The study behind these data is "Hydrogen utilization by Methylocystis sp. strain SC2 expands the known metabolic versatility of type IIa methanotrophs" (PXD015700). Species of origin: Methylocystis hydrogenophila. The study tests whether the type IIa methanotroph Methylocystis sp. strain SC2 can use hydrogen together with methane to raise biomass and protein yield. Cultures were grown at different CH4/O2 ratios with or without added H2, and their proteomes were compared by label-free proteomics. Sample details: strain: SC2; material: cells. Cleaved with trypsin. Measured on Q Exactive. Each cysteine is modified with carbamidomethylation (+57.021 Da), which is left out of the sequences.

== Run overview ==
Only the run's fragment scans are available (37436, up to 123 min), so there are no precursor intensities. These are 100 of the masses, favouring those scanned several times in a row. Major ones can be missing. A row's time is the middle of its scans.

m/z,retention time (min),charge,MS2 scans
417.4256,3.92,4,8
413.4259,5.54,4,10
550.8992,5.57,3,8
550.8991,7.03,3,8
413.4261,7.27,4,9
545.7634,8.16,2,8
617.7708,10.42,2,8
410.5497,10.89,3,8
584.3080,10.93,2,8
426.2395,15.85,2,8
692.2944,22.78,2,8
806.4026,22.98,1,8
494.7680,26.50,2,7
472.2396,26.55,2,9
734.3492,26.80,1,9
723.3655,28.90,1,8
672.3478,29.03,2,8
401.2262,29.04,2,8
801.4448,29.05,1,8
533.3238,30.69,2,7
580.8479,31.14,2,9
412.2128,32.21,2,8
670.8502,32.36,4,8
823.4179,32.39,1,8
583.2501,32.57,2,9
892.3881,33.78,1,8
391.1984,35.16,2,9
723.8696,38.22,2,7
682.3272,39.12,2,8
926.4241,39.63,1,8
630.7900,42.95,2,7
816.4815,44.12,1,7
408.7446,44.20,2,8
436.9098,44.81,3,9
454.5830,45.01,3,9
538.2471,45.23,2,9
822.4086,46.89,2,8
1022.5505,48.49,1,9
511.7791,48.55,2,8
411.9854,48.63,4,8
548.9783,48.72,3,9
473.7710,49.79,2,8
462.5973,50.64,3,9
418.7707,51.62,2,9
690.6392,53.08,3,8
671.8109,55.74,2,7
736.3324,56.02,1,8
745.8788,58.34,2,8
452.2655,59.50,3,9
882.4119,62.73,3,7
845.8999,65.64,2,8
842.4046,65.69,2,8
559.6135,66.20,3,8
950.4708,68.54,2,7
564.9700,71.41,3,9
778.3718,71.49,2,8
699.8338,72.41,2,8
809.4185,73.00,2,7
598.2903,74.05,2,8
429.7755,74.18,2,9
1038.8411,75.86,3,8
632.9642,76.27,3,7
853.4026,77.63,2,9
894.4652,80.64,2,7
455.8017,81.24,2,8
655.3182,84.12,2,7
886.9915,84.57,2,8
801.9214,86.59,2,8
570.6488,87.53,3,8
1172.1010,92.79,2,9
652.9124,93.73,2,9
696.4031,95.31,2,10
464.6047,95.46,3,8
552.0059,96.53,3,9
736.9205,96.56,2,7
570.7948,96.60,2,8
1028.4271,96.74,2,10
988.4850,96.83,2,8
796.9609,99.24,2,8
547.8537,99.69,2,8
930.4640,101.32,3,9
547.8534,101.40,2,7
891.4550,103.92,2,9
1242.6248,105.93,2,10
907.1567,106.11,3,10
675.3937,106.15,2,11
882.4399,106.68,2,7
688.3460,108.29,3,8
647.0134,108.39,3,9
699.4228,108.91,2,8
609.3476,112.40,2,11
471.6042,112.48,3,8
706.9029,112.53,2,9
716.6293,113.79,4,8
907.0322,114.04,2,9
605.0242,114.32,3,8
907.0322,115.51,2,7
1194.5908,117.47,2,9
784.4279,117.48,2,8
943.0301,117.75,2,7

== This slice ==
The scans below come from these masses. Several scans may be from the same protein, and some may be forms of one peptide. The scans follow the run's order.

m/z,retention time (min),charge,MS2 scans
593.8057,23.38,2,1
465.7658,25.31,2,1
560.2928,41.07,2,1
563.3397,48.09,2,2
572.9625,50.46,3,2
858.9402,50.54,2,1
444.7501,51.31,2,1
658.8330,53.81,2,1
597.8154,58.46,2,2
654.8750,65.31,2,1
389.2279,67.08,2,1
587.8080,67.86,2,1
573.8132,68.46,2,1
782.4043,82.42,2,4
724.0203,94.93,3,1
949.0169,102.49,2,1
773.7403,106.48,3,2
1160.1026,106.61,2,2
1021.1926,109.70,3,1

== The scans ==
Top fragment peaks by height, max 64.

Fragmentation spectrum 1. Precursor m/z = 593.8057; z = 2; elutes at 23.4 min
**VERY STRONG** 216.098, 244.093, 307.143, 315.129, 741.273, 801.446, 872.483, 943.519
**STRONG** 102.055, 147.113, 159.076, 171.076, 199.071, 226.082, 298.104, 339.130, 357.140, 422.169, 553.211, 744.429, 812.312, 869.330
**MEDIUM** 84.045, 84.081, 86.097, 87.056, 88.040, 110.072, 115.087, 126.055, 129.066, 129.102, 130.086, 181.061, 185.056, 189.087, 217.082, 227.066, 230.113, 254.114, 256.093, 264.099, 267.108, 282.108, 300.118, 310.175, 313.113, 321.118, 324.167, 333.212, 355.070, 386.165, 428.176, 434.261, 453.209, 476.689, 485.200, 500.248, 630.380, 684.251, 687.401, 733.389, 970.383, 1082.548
Possible sequences: unidentified
Some peaks fit a peptide that may have been co-isolated: ESTGAGMMDCK, 2+, precursor 593.73. Ions: y1 147.11, b2 217.08, y2 307.14, y3 422.17, y4 553.21, y5 684.25, y6 741.27, y7 812.31, y8 869.33, y9 970.38

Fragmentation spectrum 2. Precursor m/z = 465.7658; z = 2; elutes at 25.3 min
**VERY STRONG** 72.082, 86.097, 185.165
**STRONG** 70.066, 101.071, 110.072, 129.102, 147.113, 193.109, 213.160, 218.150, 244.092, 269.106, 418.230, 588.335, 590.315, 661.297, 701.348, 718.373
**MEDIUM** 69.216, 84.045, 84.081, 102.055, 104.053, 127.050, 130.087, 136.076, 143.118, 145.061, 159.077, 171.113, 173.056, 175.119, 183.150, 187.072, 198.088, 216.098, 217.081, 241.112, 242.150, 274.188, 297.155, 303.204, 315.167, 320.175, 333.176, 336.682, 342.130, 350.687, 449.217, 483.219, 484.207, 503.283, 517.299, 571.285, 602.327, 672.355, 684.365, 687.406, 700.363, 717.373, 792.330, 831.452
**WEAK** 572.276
Possible sequences:
* VIQSGLDAK (confident)
From: Efflux RND transporter periplasmic adaptor subunit (EHO51_05610, A0A3G8M5U4, Methylocystis rosea)
Fragment ions:
imm V: 72.08
imm Q-NH3: 84.05
imm K-NH3: 84.08
imm L/I: 86.10
imm Q: 101.07
int. SG-H2O: 127.05
y1-H2O: 129.10
y1-NH3: 130.09
int. GL-CO: 143.12
int. SG: 145.06
y1: 147.11
int. DA-CO: 159.08
int. GL: 171.11
a2: 185.17
int. DA: 187.07
int. QS-H2O: 198.09
b2: 213.16
int. QS: 216.10
y2: 218.15
int. IQ: 242.15
y3-H2O: 315.17
y3: 333.18
y7-H2O^2+: 350.69
y5: 503.28
y6: 590.32
y7-H2O: 700.36
y7-NH3: 701.35
y7: 718.37
y8: 831.45
Probably co-isolated: GDAVAVDGVK, 2+, precursor 465.75. Ions: b2 173.06, b3 244.09, y3 303.20, y4 418.23, y5 517.30, y6 588.34, y7 687.41

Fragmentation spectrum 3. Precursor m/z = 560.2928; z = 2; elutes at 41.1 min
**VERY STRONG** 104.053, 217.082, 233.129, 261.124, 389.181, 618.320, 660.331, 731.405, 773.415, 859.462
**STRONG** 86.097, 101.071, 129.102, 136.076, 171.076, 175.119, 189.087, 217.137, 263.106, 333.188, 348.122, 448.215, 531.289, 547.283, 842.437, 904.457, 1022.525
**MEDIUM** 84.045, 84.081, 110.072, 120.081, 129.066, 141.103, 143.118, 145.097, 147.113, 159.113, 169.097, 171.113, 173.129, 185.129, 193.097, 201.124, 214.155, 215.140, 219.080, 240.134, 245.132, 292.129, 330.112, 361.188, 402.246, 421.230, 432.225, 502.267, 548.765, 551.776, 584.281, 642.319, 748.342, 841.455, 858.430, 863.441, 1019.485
Possible sequences:
* PYQIAVDSAR (confident)
From: Efflux RND transporter periplasmic adaptor subunit (EHO51_05610, A0A3G8M5U4, Methylocystis rosea)
Fragment ions:
imm Q-NH3: 84.05
imm L/I: 86.10
imm Q: 101.07
imm Y: 136.08
int. AV-CO: 143.12
int. AV: 171.11
y1: 175.12
int. IA: 185.13
a2: 233.13
b2: 261.12
int. YQ: 292.13
y3: 333.19
a3: 361.19
b3: 389.18
y8-H2O^2+: 421.23
y4: 448.22
b4: 502.27
y5: 547.28
precursor-NH3^2+: 551.78
y6: 618.32
y7: 731.41
y8-H2O: 841.46
y8-NH3: 842.44
y8: 859.46
y9: 1022.53

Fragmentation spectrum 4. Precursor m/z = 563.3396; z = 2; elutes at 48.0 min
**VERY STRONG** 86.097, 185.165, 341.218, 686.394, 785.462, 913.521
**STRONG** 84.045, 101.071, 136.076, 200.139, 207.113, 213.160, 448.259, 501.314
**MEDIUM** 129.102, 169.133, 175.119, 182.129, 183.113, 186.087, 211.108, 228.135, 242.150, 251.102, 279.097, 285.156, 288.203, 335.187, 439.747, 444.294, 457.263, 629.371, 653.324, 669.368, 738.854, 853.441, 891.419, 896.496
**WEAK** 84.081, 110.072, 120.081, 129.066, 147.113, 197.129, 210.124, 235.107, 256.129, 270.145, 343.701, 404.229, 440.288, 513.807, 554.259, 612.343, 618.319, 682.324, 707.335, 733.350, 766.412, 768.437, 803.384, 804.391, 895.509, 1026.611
Possible sequences:
* VIQVGQGGVIR (confident)
From: Polymer-forming cytoskeletal protein (F7D13_05265, A0ABX6EFC6, Methylocystis rosea)
Fragment ions:
imm Q-NH3: 84.05
imm L/I: 86.10
imm Q: 101.07
y1: 175.12
a2: 185.17
int. GQ: 186.09
int. QV-CO: 200.14
b2: 213.16
int. QV: 228.14
int. IQ: 242.15
int. QVG: 285.16
y2: 288.20
y7-NH3^2+: 335.19
b3: 341.22
y7^2+: 343.70
b4: 440.29
y4: 444.29
y9^2+: 457.26
y5: 501.31
y10^2+: 513.81
y6-NH3: 612.34
y6: 629.37
y7-NH3: 669.37
y7: 686.39
y8-NH3: 768.44
y8: 785.46
y9-NH3: 896.50
y9: 913.52
y10: 1026.61

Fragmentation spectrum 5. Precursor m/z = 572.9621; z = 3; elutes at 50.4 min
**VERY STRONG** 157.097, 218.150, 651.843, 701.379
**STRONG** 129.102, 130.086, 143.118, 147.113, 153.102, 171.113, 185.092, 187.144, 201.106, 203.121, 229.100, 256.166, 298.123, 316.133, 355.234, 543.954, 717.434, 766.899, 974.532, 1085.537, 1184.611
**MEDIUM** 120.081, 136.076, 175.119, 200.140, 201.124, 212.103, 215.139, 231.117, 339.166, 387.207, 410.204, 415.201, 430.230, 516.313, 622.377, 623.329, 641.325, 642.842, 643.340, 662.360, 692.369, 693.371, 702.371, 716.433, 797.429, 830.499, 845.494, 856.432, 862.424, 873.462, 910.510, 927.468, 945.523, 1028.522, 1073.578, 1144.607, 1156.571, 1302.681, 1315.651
Possible sequences:
* SPMVGTAYLRPNPDAK (confident)
From: Biotin carboxyl carrier protein of acetyl-CoA carboxylase (accB, A0ABX6ENR2, Methylocystis rosea)
Fragment ions:
y1-H2O: 129.10
y1-NH3: 130.09
imm Y: 136.08
y1: 147.11
a2: 157.10
b2: 185.09
y2-H2O: 200.14
int. PM-CO: 201.11
y2-NH3: 201.12
int. MV-CO: 203.12
int. PN: 212.10
y2: 218.15
int. PM: 229.10
int. MV: 231.12
b3-H2O: 298.12
b3: 316.13
a4: 387.21
b4: 415.20
y4: 430.23
y15^3+: 543.95
y11^2+: 623.33
y6: 641.33
y12-H2O^2+: 642.84
y12-H2O^2+ M+1: 643.34
y12^2+: 651.84
y13-H2O^2+: 692.37
y13^2+: 701.38
y14^2+: 766.90
y7: 797.43
y8: 910.51
y9: 1073.58
y10: 1144.61
y12: 1302.68

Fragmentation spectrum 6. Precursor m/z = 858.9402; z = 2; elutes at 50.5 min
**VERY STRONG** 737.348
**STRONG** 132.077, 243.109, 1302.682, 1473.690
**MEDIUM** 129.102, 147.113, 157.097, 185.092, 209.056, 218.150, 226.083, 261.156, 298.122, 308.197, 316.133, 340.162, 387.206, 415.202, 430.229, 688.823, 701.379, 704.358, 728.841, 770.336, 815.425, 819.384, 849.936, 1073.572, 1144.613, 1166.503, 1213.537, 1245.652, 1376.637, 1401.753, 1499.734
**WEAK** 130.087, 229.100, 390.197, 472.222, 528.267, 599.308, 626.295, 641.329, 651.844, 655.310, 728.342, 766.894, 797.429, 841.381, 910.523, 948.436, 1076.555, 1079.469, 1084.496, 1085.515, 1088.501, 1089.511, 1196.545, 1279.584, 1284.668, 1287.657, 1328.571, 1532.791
Same neutral mass as scan 5, in a different charge state and at about the same time. Recurring here: that scan's y6, y7, y9, y10, y12, y12^2+, y13^2+ and y14^2+.
Possible sequences:
* SPMVGTAYLRPNPDAK (confident)
From: Biotin carboxyl carrier protein of acetyl-CoA carboxylase (accB, A0ABX6ENR2, Methylocystis rosea)
Fragment ions:
y1-H2O: 129.10
y1-NH3: 130.09
y1: 147.11
a2: 157.10
b2: 185.09
y2: 218.15
b3-H2O: 298.12
b3: 316.13
a4: 387.21
b4: 415.20
y4: 430.23
b5: 472.22
b7-H2O: 626.30
y6: 641.33
y12^2+: 651.84
y13^2+: 701.38
y14^2+: 766.89
y7: 797.43
y15^2+: 815.43
precursor-H2O^2+: 849.94
y9: 1073.57
b10: 1076.56
y10: 1144.61
y11: 1245.65
y12-H2O: 1284.67
b12: 1287.66
y12: 1302.68
y13: 1401.75
b14: 1499.73
y14: 1532.79

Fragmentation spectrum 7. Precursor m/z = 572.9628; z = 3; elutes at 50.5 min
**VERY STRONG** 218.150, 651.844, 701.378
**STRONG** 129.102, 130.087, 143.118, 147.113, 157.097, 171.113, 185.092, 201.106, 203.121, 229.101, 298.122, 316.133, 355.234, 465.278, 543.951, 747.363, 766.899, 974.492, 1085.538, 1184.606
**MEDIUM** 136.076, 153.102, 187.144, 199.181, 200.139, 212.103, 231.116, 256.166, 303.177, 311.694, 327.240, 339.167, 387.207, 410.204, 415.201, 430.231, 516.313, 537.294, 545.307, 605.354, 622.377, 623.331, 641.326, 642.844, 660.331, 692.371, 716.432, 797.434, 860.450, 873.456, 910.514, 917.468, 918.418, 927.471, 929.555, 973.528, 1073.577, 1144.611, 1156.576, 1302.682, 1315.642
Same neutral mass as scan 6, at another charge and at about the same time. Shared peaks include scan 6's y6, y7, y9, y10, y12, y12^2+, y13^2+ and y14^2+.
Possible sequences:
* SPMVGTAYLRPNPDAK (confident)
From: Biotin carboxyl carrier protein of acetyl-CoA carboxylase (accB, A0ABX6ENR2, Methylocystis rosea)
Fragment ions:
y1-H2O: 129.10
y1-NH3: 130.09
imm Y: 136.08
y1: 147.11
a2: 157.10
b2: 185.09
y2-H2O: 200.14
int. PM-CO: 201.11
int. MV-CO: 203.12
int. PN: 212.10
y2: 218.15
int. PM: 229.10
int. MV: 231.12
b3-H2O: 298.12
b3: 316.13
a4: 387.21
b4: 415.20
y4: 430.23
y9^2+: 537.29
y15^3+: 543.95
y11^2+: 623.33
y6: 641.33
y12-H2O^2+: 642.84
y12^2+: 651.84
y13-H2O^2+: 692.37
y13^2+: 701.38
y14^2+: 766.90
y7: 797.43
y8: 910.51
y9: 1073.58
y10: 1144.61
b11-NH3: 1156.58
y12: 1302.68

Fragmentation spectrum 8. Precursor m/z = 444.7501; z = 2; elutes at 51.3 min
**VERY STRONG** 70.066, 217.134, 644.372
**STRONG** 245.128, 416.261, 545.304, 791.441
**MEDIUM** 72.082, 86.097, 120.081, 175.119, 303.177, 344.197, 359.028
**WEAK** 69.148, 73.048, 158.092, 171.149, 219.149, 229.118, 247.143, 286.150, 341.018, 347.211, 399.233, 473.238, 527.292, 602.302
Possible sequences:
* PFVEIGAR (confident)
From: Biotin carboxyl carrier protein of acetyl-CoA carboxylase (accB, A0ABX6ENR2, Methylocystis rosea)
Fragment ions:
imm P: 70.07
imm V: 72.08
imm L/I: 86.10
imm F: 120.08
y1-NH3: 158.09
y1: 175.12
a2: 217.13
int. FV-CO: 219.15
int. VE: 229.12
b2: 245.13
int. FV: 247.14
y3-NH3: 286.15
y3: 303.18
b3: 344.20
y4-NH3: 399.23
y4: 416.26
b4: 473.24
y5-H2O: 527.29
y5: 545.30
y6: 644.37
y7: 791.44

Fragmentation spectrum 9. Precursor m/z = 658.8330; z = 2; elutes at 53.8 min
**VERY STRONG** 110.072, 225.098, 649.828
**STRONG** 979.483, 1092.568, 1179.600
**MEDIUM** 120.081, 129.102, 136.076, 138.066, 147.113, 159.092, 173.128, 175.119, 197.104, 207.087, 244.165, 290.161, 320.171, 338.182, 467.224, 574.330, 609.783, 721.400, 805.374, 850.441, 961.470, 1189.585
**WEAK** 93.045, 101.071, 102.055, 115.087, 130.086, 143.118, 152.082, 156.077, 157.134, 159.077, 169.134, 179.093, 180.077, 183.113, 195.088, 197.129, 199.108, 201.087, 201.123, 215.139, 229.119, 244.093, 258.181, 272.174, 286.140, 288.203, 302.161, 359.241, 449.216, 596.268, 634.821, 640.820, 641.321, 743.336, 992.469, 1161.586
Possible sequences:
* HSIEEFSQALR (confident)
From: 2-polyprenylphenol 6-hydroxylase (ubiB, A0A3G8M8Z3, Methylocystis rosea)
Fragment ions:
imm Q: 101.07
imm E: 102.06
imm H: 110.07
imm F: 120.08
int. SI-CO: 173.13
y1: 175.12
int. SI-H2O: 183.11
a2: 197.10
int. SI: 201.12
b2-H2O: 207.09
b2: 225.10
y2: 288.20
b3-H2O: 320.17
b3: 338.18
y3: 359.24
b4-H2O: 449.22
b4: 467.22
y5: 574.33
b5: 596.27
precursor-H2O^2+: 649.83
y6: 721.40
b6: 743.34
y7: 850.44
y8-H2O: 961.47
y8: 979.48
y9: 1092.57
y10-H2O: 1161.59
y10: 1179.60

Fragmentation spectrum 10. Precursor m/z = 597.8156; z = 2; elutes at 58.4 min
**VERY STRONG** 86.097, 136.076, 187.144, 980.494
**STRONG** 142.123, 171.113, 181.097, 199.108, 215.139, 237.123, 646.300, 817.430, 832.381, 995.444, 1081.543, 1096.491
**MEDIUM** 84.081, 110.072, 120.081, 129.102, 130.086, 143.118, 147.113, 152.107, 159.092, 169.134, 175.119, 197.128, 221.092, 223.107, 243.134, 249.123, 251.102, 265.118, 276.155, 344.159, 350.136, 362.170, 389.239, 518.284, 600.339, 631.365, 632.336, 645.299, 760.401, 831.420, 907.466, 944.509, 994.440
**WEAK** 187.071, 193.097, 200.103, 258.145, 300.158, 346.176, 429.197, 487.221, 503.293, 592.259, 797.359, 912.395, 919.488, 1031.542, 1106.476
Possible sequences:
* ITYGEIELEK (confident)
From: Polymer-forming cytoskeletal protein (F7D13_05265, A0ABX6EFC6, Methylocystis rosea)
Fragment ions:
imm K-NH3: 84.08
imm L/I: 86.10
y1-H2O: 129.10
y1-NH3: 130.09
imm Y: 136.08
y1: 147.11
int. GE: 187.07
a2: 187.14
int. YG-CO: 193.10
b2-H2O: 197.13
b2: 215.14
int. YG: 221.09
int. TY-CO: 237.12
int. EI: 243.13
y2-H2O: 258.15
int. TY: 265.12
y2: 276.16
int. GEI: 300.16
int. YGE: 350.14
y3: 389.24
int. GEIE: 429.20
y4: 518.28
y5: 631.37
y6: 760.40
y7: 817.43
y8: 980.49
y9: 1081.54

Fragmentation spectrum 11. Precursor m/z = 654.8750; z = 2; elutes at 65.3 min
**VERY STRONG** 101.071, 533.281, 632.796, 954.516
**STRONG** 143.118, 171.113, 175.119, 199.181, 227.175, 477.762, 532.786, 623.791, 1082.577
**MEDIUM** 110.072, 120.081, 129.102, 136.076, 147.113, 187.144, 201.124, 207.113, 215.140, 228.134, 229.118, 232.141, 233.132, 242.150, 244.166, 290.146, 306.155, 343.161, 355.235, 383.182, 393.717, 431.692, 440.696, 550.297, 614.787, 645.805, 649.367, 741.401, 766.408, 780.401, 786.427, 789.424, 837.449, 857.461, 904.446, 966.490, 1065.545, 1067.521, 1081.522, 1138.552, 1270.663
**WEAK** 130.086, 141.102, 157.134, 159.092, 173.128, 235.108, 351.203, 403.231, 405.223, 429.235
Possible sequences:
* LLQPAHVFLDR (confident)
From: ATP phosphoribosyltransferase regulatory subunit (F7D13_14285, A0ABX6EME6, Methylocystis rosea)
Fragment ions:
imm Q: 101.07
imm H: 110.07
imm F: 120.08
y1: 175.12
a2: 199.18
int. LD-CO: 201.12
b2: 227.18
int. LD: 229.12
y2: 290.15
int. PAH: 306.16
b3: 355.24
y6^2+: 393.72
y3: 403.23
int. PAHV: 405.22
y7^2+: 429.24
y8^2+: 477.76
y9-H2O^2+: 532.79
y4: 550.30
y5: 649.37
y6: 786.43
y7: 857.46
y8: 954.52
y9-NH3: 1065.55
y9: 1082.58
Probably co-isolated: AVAYDPNNIFGK, 2+, precursor 654.83. Ions: y1 147.11, b2 171.11, b3 242.15, y3 351.20, y7 789.42, y9 1067.52, y10 1138.55

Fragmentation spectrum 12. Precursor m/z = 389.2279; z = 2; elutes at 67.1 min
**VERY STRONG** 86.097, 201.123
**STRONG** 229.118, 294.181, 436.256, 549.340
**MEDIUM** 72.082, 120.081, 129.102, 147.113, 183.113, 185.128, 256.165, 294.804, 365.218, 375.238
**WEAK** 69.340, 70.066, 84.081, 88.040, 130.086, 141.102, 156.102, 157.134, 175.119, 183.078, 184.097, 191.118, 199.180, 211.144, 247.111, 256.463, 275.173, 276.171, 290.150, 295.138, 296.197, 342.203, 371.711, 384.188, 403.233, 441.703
Possible sequences:
* IDLAAFK (confident)
From: EF-hand domain-containing protein (LMG27198_26310, A0A9W6LST5, Methylocystis echinoides)
Fragment ions:
imm K-NH3: 84.08
imm L/I: 86.10
imm D: 88.04
imm F: 120.08
y1-H2O: 129.10
y1-NH3: 130.09
y1: 147.11
int. LA-CO: 157.13
int. LA: 185.13
a2: 201.12
b2: 229.12
int. LAA: 256.17
y5^2+: 275.17
y2-H2O: 276.17
int. AAF: 290.15
y2: 294.18
b3: 342.20
y3: 365.22
int. LAAF: 403.23
y4: 436.26
y5: 549.34

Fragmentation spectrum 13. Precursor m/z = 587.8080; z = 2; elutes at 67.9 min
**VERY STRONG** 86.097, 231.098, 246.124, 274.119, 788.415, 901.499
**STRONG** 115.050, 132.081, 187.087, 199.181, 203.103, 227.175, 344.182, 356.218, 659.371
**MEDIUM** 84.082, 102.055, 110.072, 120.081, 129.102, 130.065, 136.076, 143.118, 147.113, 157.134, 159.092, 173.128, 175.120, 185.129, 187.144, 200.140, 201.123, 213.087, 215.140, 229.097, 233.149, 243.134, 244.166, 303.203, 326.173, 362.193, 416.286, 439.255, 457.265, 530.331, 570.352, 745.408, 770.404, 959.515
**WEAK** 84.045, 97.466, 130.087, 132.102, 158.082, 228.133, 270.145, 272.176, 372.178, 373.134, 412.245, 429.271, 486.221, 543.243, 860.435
Possible sequences:
* SWIEENLGVK (confident)
From: 2-polyprenylphenol 6-hydroxylase (ubiB, A0A3G8M8Z3, Methylocystis rosea)
Fragment ions:
imm E-H2O: 84.05
imm K-NH3: 84.08
imm L/I: 86.10
imm E: 102.06
y1-H2O: 129.10
y1-NH3: 130.09
y1: 147.11
imm W: 159.09
int. NL-CO: 200.14
int. IE-CO: 215.14
int. NL: 228.13
int. IE: 243.13
a2: 246.12
b2: 274.12
y3: 303.20
int. IEE: 372.18
int. EEN: 373.13
y4: 416.29
int. IEEN: 486.22
y5: 530.33
y6: 659.37
y7-H2O: 770.40
y7: 788.42
y8: 901.50

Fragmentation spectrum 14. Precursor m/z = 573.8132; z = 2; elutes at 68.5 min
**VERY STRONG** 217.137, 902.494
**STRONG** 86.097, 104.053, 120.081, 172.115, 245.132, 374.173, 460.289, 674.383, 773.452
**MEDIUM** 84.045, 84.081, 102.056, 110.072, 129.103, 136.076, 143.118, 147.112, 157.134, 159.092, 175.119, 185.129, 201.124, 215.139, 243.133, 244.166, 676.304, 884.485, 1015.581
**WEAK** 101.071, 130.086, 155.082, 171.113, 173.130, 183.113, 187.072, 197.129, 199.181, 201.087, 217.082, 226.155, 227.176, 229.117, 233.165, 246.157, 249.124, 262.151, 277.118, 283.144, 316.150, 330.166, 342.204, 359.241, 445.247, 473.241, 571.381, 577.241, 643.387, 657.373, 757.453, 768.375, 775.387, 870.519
Possible sequences:
* MIEVVDTLAR (confident)
From: 2-polyprenylphenol 6-hydroxylase (ubiB, A0A3G8M8Z3, Methylocystis rosea)
Fragment ions:
imm E-H2O: 84.05
imm L/I: 86.10
imm E: 102.06
imm M: 104.05
int. LA-CO: 157.13
y1: 175.12
int. LA: 185.13
int. TL-H2O: 197.13
int. EV-CO: 201.12
int. TL: 215.14
int. DT: 217.08
a2: 217.14
int. EV: 229.12
int. IE: 243.13
b2: 245.13
y2: 246.16
int. VDT: 316.15
int. DTL: 330.17
int. IEV: 342.20
y3: 359.24
b3: 374.17
a4: 445.25
y4: 460.29
b4: 473.24
y6: 674.38
y7: 773.45
y8-H2O: 884.49
y8: 902.49
y9: 1015.58

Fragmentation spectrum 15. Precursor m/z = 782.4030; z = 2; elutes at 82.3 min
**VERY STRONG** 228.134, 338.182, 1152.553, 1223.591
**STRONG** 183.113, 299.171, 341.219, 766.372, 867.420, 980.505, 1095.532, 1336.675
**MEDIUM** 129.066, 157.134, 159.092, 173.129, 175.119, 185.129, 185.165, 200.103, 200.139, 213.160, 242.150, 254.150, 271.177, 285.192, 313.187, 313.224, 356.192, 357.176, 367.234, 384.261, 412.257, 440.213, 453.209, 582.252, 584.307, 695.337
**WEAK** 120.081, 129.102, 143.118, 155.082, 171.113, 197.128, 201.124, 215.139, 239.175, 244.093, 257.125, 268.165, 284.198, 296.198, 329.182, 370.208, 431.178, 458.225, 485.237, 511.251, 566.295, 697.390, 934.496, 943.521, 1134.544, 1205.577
Possible sequences:
* GAVIAGELTAIDDYR (confident)
From: Polymer-forming cytoskeletal protein (F7D13_05265, A0ABX6EFC6, Methylocystis rosea)
Fragment ions:
b2: 129.07
int. AV-CO: 143.12
int. IA-CO: 157.13
int. AV: 171.11
y1: 175.12
int. IA: 185.13
int. VI-CO: 185.17
int. LT-H2O: 197.13
a3: 200.14
int. VI: 213.16
int. LT: 215.14
b3: 228.13
int. IAG: 242.15
int. AVI: 284.20
a4: 313.22
y2: 338.18
b4: 341.22
a5: 384.26
b5: 412.26
y3: 453.21
y9: 1095.53
y10-H2O: 1134.54
y10: 1152.55
y11-H2O: 1205.58
y11: 1223.59
y12: 1336.68

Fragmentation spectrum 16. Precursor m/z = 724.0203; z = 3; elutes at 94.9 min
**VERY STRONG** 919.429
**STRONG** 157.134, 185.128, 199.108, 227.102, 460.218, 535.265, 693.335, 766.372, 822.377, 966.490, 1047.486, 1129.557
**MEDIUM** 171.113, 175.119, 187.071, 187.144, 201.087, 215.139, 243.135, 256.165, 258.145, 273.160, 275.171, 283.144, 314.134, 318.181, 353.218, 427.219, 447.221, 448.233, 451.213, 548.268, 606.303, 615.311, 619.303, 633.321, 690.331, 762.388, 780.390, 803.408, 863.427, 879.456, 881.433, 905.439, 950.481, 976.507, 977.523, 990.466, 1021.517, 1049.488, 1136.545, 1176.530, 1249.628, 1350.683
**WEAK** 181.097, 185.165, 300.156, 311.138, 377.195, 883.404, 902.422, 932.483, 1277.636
Possible sequences:
* ALAETFFTIEGAPESASAAMR (confident)
From: a variant or close relative of ATP phosphoribosyltransferase regulatory subunit (F7D13_14285, A0ABX6EME6, Methylocystis rosea)
Fragment ions:
a2: 157.13
y1: 175.12
b2: 185.13
int. EG: 187.07
int. TI-CO: 187.14
int. PE-CO: 199.11
int. AE: 201.09
int. TI: 215.14
int. PE: 227.10
int. IE: 243.14
b3: 256.17
int. IEG: 300.16
int. PES: 314.13
y3: 377.20
y4: 448.23
y9-H2O^2+: 451.21
y9^2+: 460.22
y5: 535.27
y6: 606.30
b6-H2O: 615.31
b6: 633.32
y7: 693.34
b7-H2O: 762.39
b7: 780.39
y8: 822.38
b8-H2O: 863.43
b8: 881.43
y9: 919.43
b9-H2O: 976.51
y10: 990.47
y11: 1047.49
y12: 1176.53
Probably co-isolated: GLFYSLFATGDQK, 2+, precursor 723.86. Ions: b2 171.11, y2 275.17, b3 318.18, y4 447.22, y5 548.27, y6 619.30, y7 766.37, y8 879.46, y9 966.49, y10 1129.56

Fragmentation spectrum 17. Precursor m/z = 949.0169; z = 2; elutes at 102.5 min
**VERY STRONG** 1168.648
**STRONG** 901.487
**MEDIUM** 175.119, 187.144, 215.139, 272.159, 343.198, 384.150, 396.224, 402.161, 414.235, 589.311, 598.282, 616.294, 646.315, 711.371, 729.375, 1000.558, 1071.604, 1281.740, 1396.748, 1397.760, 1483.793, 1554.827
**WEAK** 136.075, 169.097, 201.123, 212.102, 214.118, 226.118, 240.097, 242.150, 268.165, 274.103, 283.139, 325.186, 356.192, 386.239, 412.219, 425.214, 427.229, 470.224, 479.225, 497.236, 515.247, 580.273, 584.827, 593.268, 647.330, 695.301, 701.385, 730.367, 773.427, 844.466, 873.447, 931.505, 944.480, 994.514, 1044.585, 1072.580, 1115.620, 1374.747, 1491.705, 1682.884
Possible sequences:
* TLGAASDIPAVGAAIWIDR (probable)
From: ATP phosphoribosyltransferase regulatory subunit (F7D13_14285, A0ABX6EME6, Methylocystis rosea)
Fragment ions:
int. PA: 169.10
y1: 175.12
a2: 187.14
b2: 215.14
int. LGA: 242.15
int. PAV: 268.17
b3: 272.16
int. ASD: 274.10
b4-H2O: 325.19
b4: 343.20
a5: 386.24
b5-H2O: 396.22
b5: 414.24
y11^2+: 584.83
y4: 589.31
b7-H2O: 598.28
b7: 616.29
a8: 701.39
b8-H2O: 711.37
b8: 729.38
y6: 773.43
y7: 844.47
y8: 901.49
y9: 1000.56
y10: 1071.60
y11: 1168.65
y12: 1281.74
y13: 1396.75
y13 M+1: 1397.76
y14: 1483.79
y15: 1554.83
y17: 1682.88

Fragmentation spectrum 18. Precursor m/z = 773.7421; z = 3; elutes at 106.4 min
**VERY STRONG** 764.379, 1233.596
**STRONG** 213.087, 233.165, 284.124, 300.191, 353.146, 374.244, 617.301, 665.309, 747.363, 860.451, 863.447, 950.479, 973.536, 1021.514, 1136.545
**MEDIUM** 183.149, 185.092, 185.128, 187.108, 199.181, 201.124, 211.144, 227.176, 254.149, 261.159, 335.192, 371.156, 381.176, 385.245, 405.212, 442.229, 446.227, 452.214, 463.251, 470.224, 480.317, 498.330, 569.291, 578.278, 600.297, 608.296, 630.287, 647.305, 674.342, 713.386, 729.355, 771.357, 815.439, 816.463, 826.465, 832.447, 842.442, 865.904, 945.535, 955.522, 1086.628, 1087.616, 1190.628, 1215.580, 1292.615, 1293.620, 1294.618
Possible sequences:
* LFGGDVSALLIPDASVVSDQTSK (confident)
From: Efflux RND transporter periplasmic adaptor subunit (EHO51_05610, A0A3G8M5U4, Methylocystis rosea)
Fragment ions:
int. IP-CO: 183.15
int. PD-CO: 185.09
int. AL: 185.13
int. VS: 187.11
int. LL-CO: 199.18
int. IP: 211.14
int. PD: 213.09
int. LL: 227.18
a2: 233.17
b2: 261.16
int. PDA: 284.12
y3: 335.19
int. PDAS: 371.16
int. SALL: 385.25
y4-NH3: 446.23
y4: 463.25
int. PDASV: 470.22
int. PDASVV: 569.29
y5: 578.28
y12-H2O^2+: 608.30
y12^2+: 617.30
y6-H2O: 647.31
y6: 665.31
b8-H2O: 729.36
b8: 747.36
y7: 764.38
b9-H2O: 842.44
b9: 860.45
y8: 863.45
a10: 945.54
y9: 950.48
b10-H2O: 955.52
b10: 973.54
y10: 1021.51
b11: 1086.63
y11: 1136.55
y12-H2O: 1215.58
y12: 1233.60

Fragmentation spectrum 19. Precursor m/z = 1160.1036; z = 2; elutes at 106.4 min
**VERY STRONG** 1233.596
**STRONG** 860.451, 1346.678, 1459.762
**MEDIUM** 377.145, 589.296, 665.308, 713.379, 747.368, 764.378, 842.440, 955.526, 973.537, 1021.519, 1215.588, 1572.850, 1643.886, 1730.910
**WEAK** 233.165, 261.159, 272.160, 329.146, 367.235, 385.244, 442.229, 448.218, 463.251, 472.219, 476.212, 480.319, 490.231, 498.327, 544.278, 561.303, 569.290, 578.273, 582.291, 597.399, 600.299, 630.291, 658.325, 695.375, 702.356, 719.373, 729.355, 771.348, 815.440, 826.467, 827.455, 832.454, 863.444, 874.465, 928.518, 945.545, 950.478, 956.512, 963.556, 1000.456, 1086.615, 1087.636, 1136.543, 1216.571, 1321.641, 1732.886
The same neutral mass as scan 18, at another charge and at about the same time. The peaks in common include that scan's y5, y6, y7, y8, y9, y10, y11 and y12.
Possible sequences:
* LFGGDVSALLIPDASVVSDQTSK (confident)
From: Efflux RND transporter periplasmic adaptor subunit (EHO51_05610, A0A3G8M5U4, Methylocystis rosea)
Fragment ions:
a2: 233.17
b2: 261.16
int. SAL: 272.16
int. GGDV: 329.15
int. FGGD: 377.15
int. SALL: 385.24
y4: 463.25
b5-H2O: 472.22
b5: 490.23
a6: 561.30
int. PDASVV: 569.29
y5: 578.27
b6: 589.30
b7-H2O: 658.33
y6: 665.31
a8: 719.37
b8-H2O: 729.36
b8: 747.37
y7: 764.38
a9: 832.45
b9-H2O: 842.44
b9: 860.45
y8: 863.44
a10: 945.55
y9: 950.48
b10-H2O: 955.53
b10: 973.54
y10: 1021.52
b11: 1086.62
y11: 1136.54
y12-H2O: 1215.59
y12-NH3: 1216.57
y12: 1233.60
y13: 1346.68
y14: 1459.76
y15: 1572.85
y16: 1643.89
y17: 1730.91

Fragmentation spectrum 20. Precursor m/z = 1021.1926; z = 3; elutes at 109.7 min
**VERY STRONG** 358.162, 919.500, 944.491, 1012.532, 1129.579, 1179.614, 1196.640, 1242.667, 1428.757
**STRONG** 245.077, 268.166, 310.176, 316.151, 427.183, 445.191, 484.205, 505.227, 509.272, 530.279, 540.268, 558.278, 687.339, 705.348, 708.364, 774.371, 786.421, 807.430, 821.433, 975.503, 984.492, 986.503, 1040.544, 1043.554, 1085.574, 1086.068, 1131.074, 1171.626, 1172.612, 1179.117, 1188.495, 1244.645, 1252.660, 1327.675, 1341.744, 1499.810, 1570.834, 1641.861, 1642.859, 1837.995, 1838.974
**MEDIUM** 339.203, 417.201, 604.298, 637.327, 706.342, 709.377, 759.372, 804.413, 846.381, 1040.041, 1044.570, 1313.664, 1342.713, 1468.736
Possible sequences:
* SIDELFVSFGEPVAAASVAQVHVAQAQYK (confident)
From: 2-polyprenylphenol 6-hydroxylase (ubiB, A0A3G8M8Z3, Methylocystis rosea)
Fragment ions:
int. DE: 245.08
int. PVA: 268.17
y2: 310.18
b3: 316.15
int. PVAA: 339.20
int. IDE: 358.16
a4: 417.20
b4-H2O: 427.18
b4: 445.19
int. DELF: 505.23
y4: 509.27
a5: 530.28
b5-H2O: 540.27
b5: 558.28
y5: 637.33
b6-H2O: 687.34
b6: 705.35
y6: 708.36
b7: 804.41
y7: 807.43
y16^2+: 821.43
y18^2+: 919.50
y8: 944.49
y19-NH3^2+: 975.50
y20^2+: 1012.53
y9: 1043.55
y21^2+: 1086.07
y22^2+: 1129.58
y10: 1171.63
y23^2+: 1179.12
y23^2+ M+1: 1179.61
y11: 1242.67
y24^2+: 1252.66
y12: 1341.74
y13: 1428.76
y14: 1499.81
y15: 1570.83
y16: 1641.86
y16 M+1: 1642.86
y18: 1838.00

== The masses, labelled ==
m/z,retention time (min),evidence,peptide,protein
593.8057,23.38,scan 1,unlabelled,-
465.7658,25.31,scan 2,VIQSGLDAK,Efflux RND transporter periplasmic adaptor subunit (A0A3G8M5U4)
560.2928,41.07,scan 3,PYQIAVDSAR,Efflux RND transporter periplasmic adaptor subunit (A0A3G8M5U4)
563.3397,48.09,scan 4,VIQVGQGGVIR,Polymer-forming cytoskeletal protein (A0ABX6EFC6)
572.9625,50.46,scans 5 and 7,SPMVGTAYLRPNPDAK,accB
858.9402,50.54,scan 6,SPMVGTAYLRPNPDAK,accB
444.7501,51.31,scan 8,PFVEIGAR,accB
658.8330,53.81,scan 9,HSIEEFSQALR,ubiB
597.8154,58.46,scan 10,ITYGEIELEK,Polymer-forming cytoskeletal protein (A0ABX6EFC6)
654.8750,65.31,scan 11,LLQPAHVFLDR,ATP phosphoribosyltransferase regulatory subunit (A0ABX6EME6)
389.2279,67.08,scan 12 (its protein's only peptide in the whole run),IDLAAFK,EF-hand domain-containing protein (A0A9W6LST5) (rests on one peptide)
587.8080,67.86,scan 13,SWIEENLGVK,ubiB
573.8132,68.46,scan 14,MIEVVDTLAR,ubiB
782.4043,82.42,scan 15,GAVIAGELTAIDDYR,Polymer-forming cytoskeletal protein (A0ABX6EFC6)
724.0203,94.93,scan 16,ALAETFFTIEGAPESASAAMR,a variant or close relative of ATP phosphoribosyltransferase regulatory subunit (A0ABX6EME6)
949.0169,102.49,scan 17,TLGAASDIPAVGAAIWIDR,ATP phosphoribosyltransferase regulatory subunit (A0ABX6EME6)
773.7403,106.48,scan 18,LFGGDVSALLIPDASVVSDQTSK,Efflux RND transporter periplasmic adaptor subunit (A0A3G8M5U4)
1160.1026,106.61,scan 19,LFGGDVSALLIPDASVVSDQTSK,Efflux RND transporter periplasmic adaptor subunit (A0A3G8M5U4)
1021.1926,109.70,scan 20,SIDELFVSFGEPVAAASVAQVHVAQAQYK,ubiB

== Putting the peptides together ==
- Scans 2, 3, 18 and 19: 3 peptides of Efflux RND transporter periplasmic adaptor subunit (EHO51_05610, A0A3G8M5U4, Methylocystis rosea). These scans cover residues 106-115, 305-327 and 354-362 of its 398 residues.
- Scans 4, 10 and 15: 3 peptides of Polymer-forming cytoskeletal protein (F7D13_05265, A0ABX6EFC6, Methylocystis rosea). These scans cover residues 48-58 and 94-118 of its 187 residues.
- Scans 5, 6, 7 and 8: 2 peptides of Biotin carboxyl carrier protein of acetyl-CoA carboxylase (accB, A0ABX6ENR2, Methylocystis rosea). These scans cover residues 78-101 of its 149 residues.
- Scans 9, 13, 14 and 20: 4 peptides of 2-polyprenylphenol 6-hydroxylase (ubiB, A0A3G8M8Z3, Methylocystis rosea). These scans cover residues 117-145, 190-199, 351-361 and 432-441 of its 521 residues.
- Scans 11, 16 and 17: 3 peptides of ATP phosphoribosyltransferase regulatory subunit (F7D13_14285, A0ABX6EME6, Methylocystis rosea) or of its close relatives.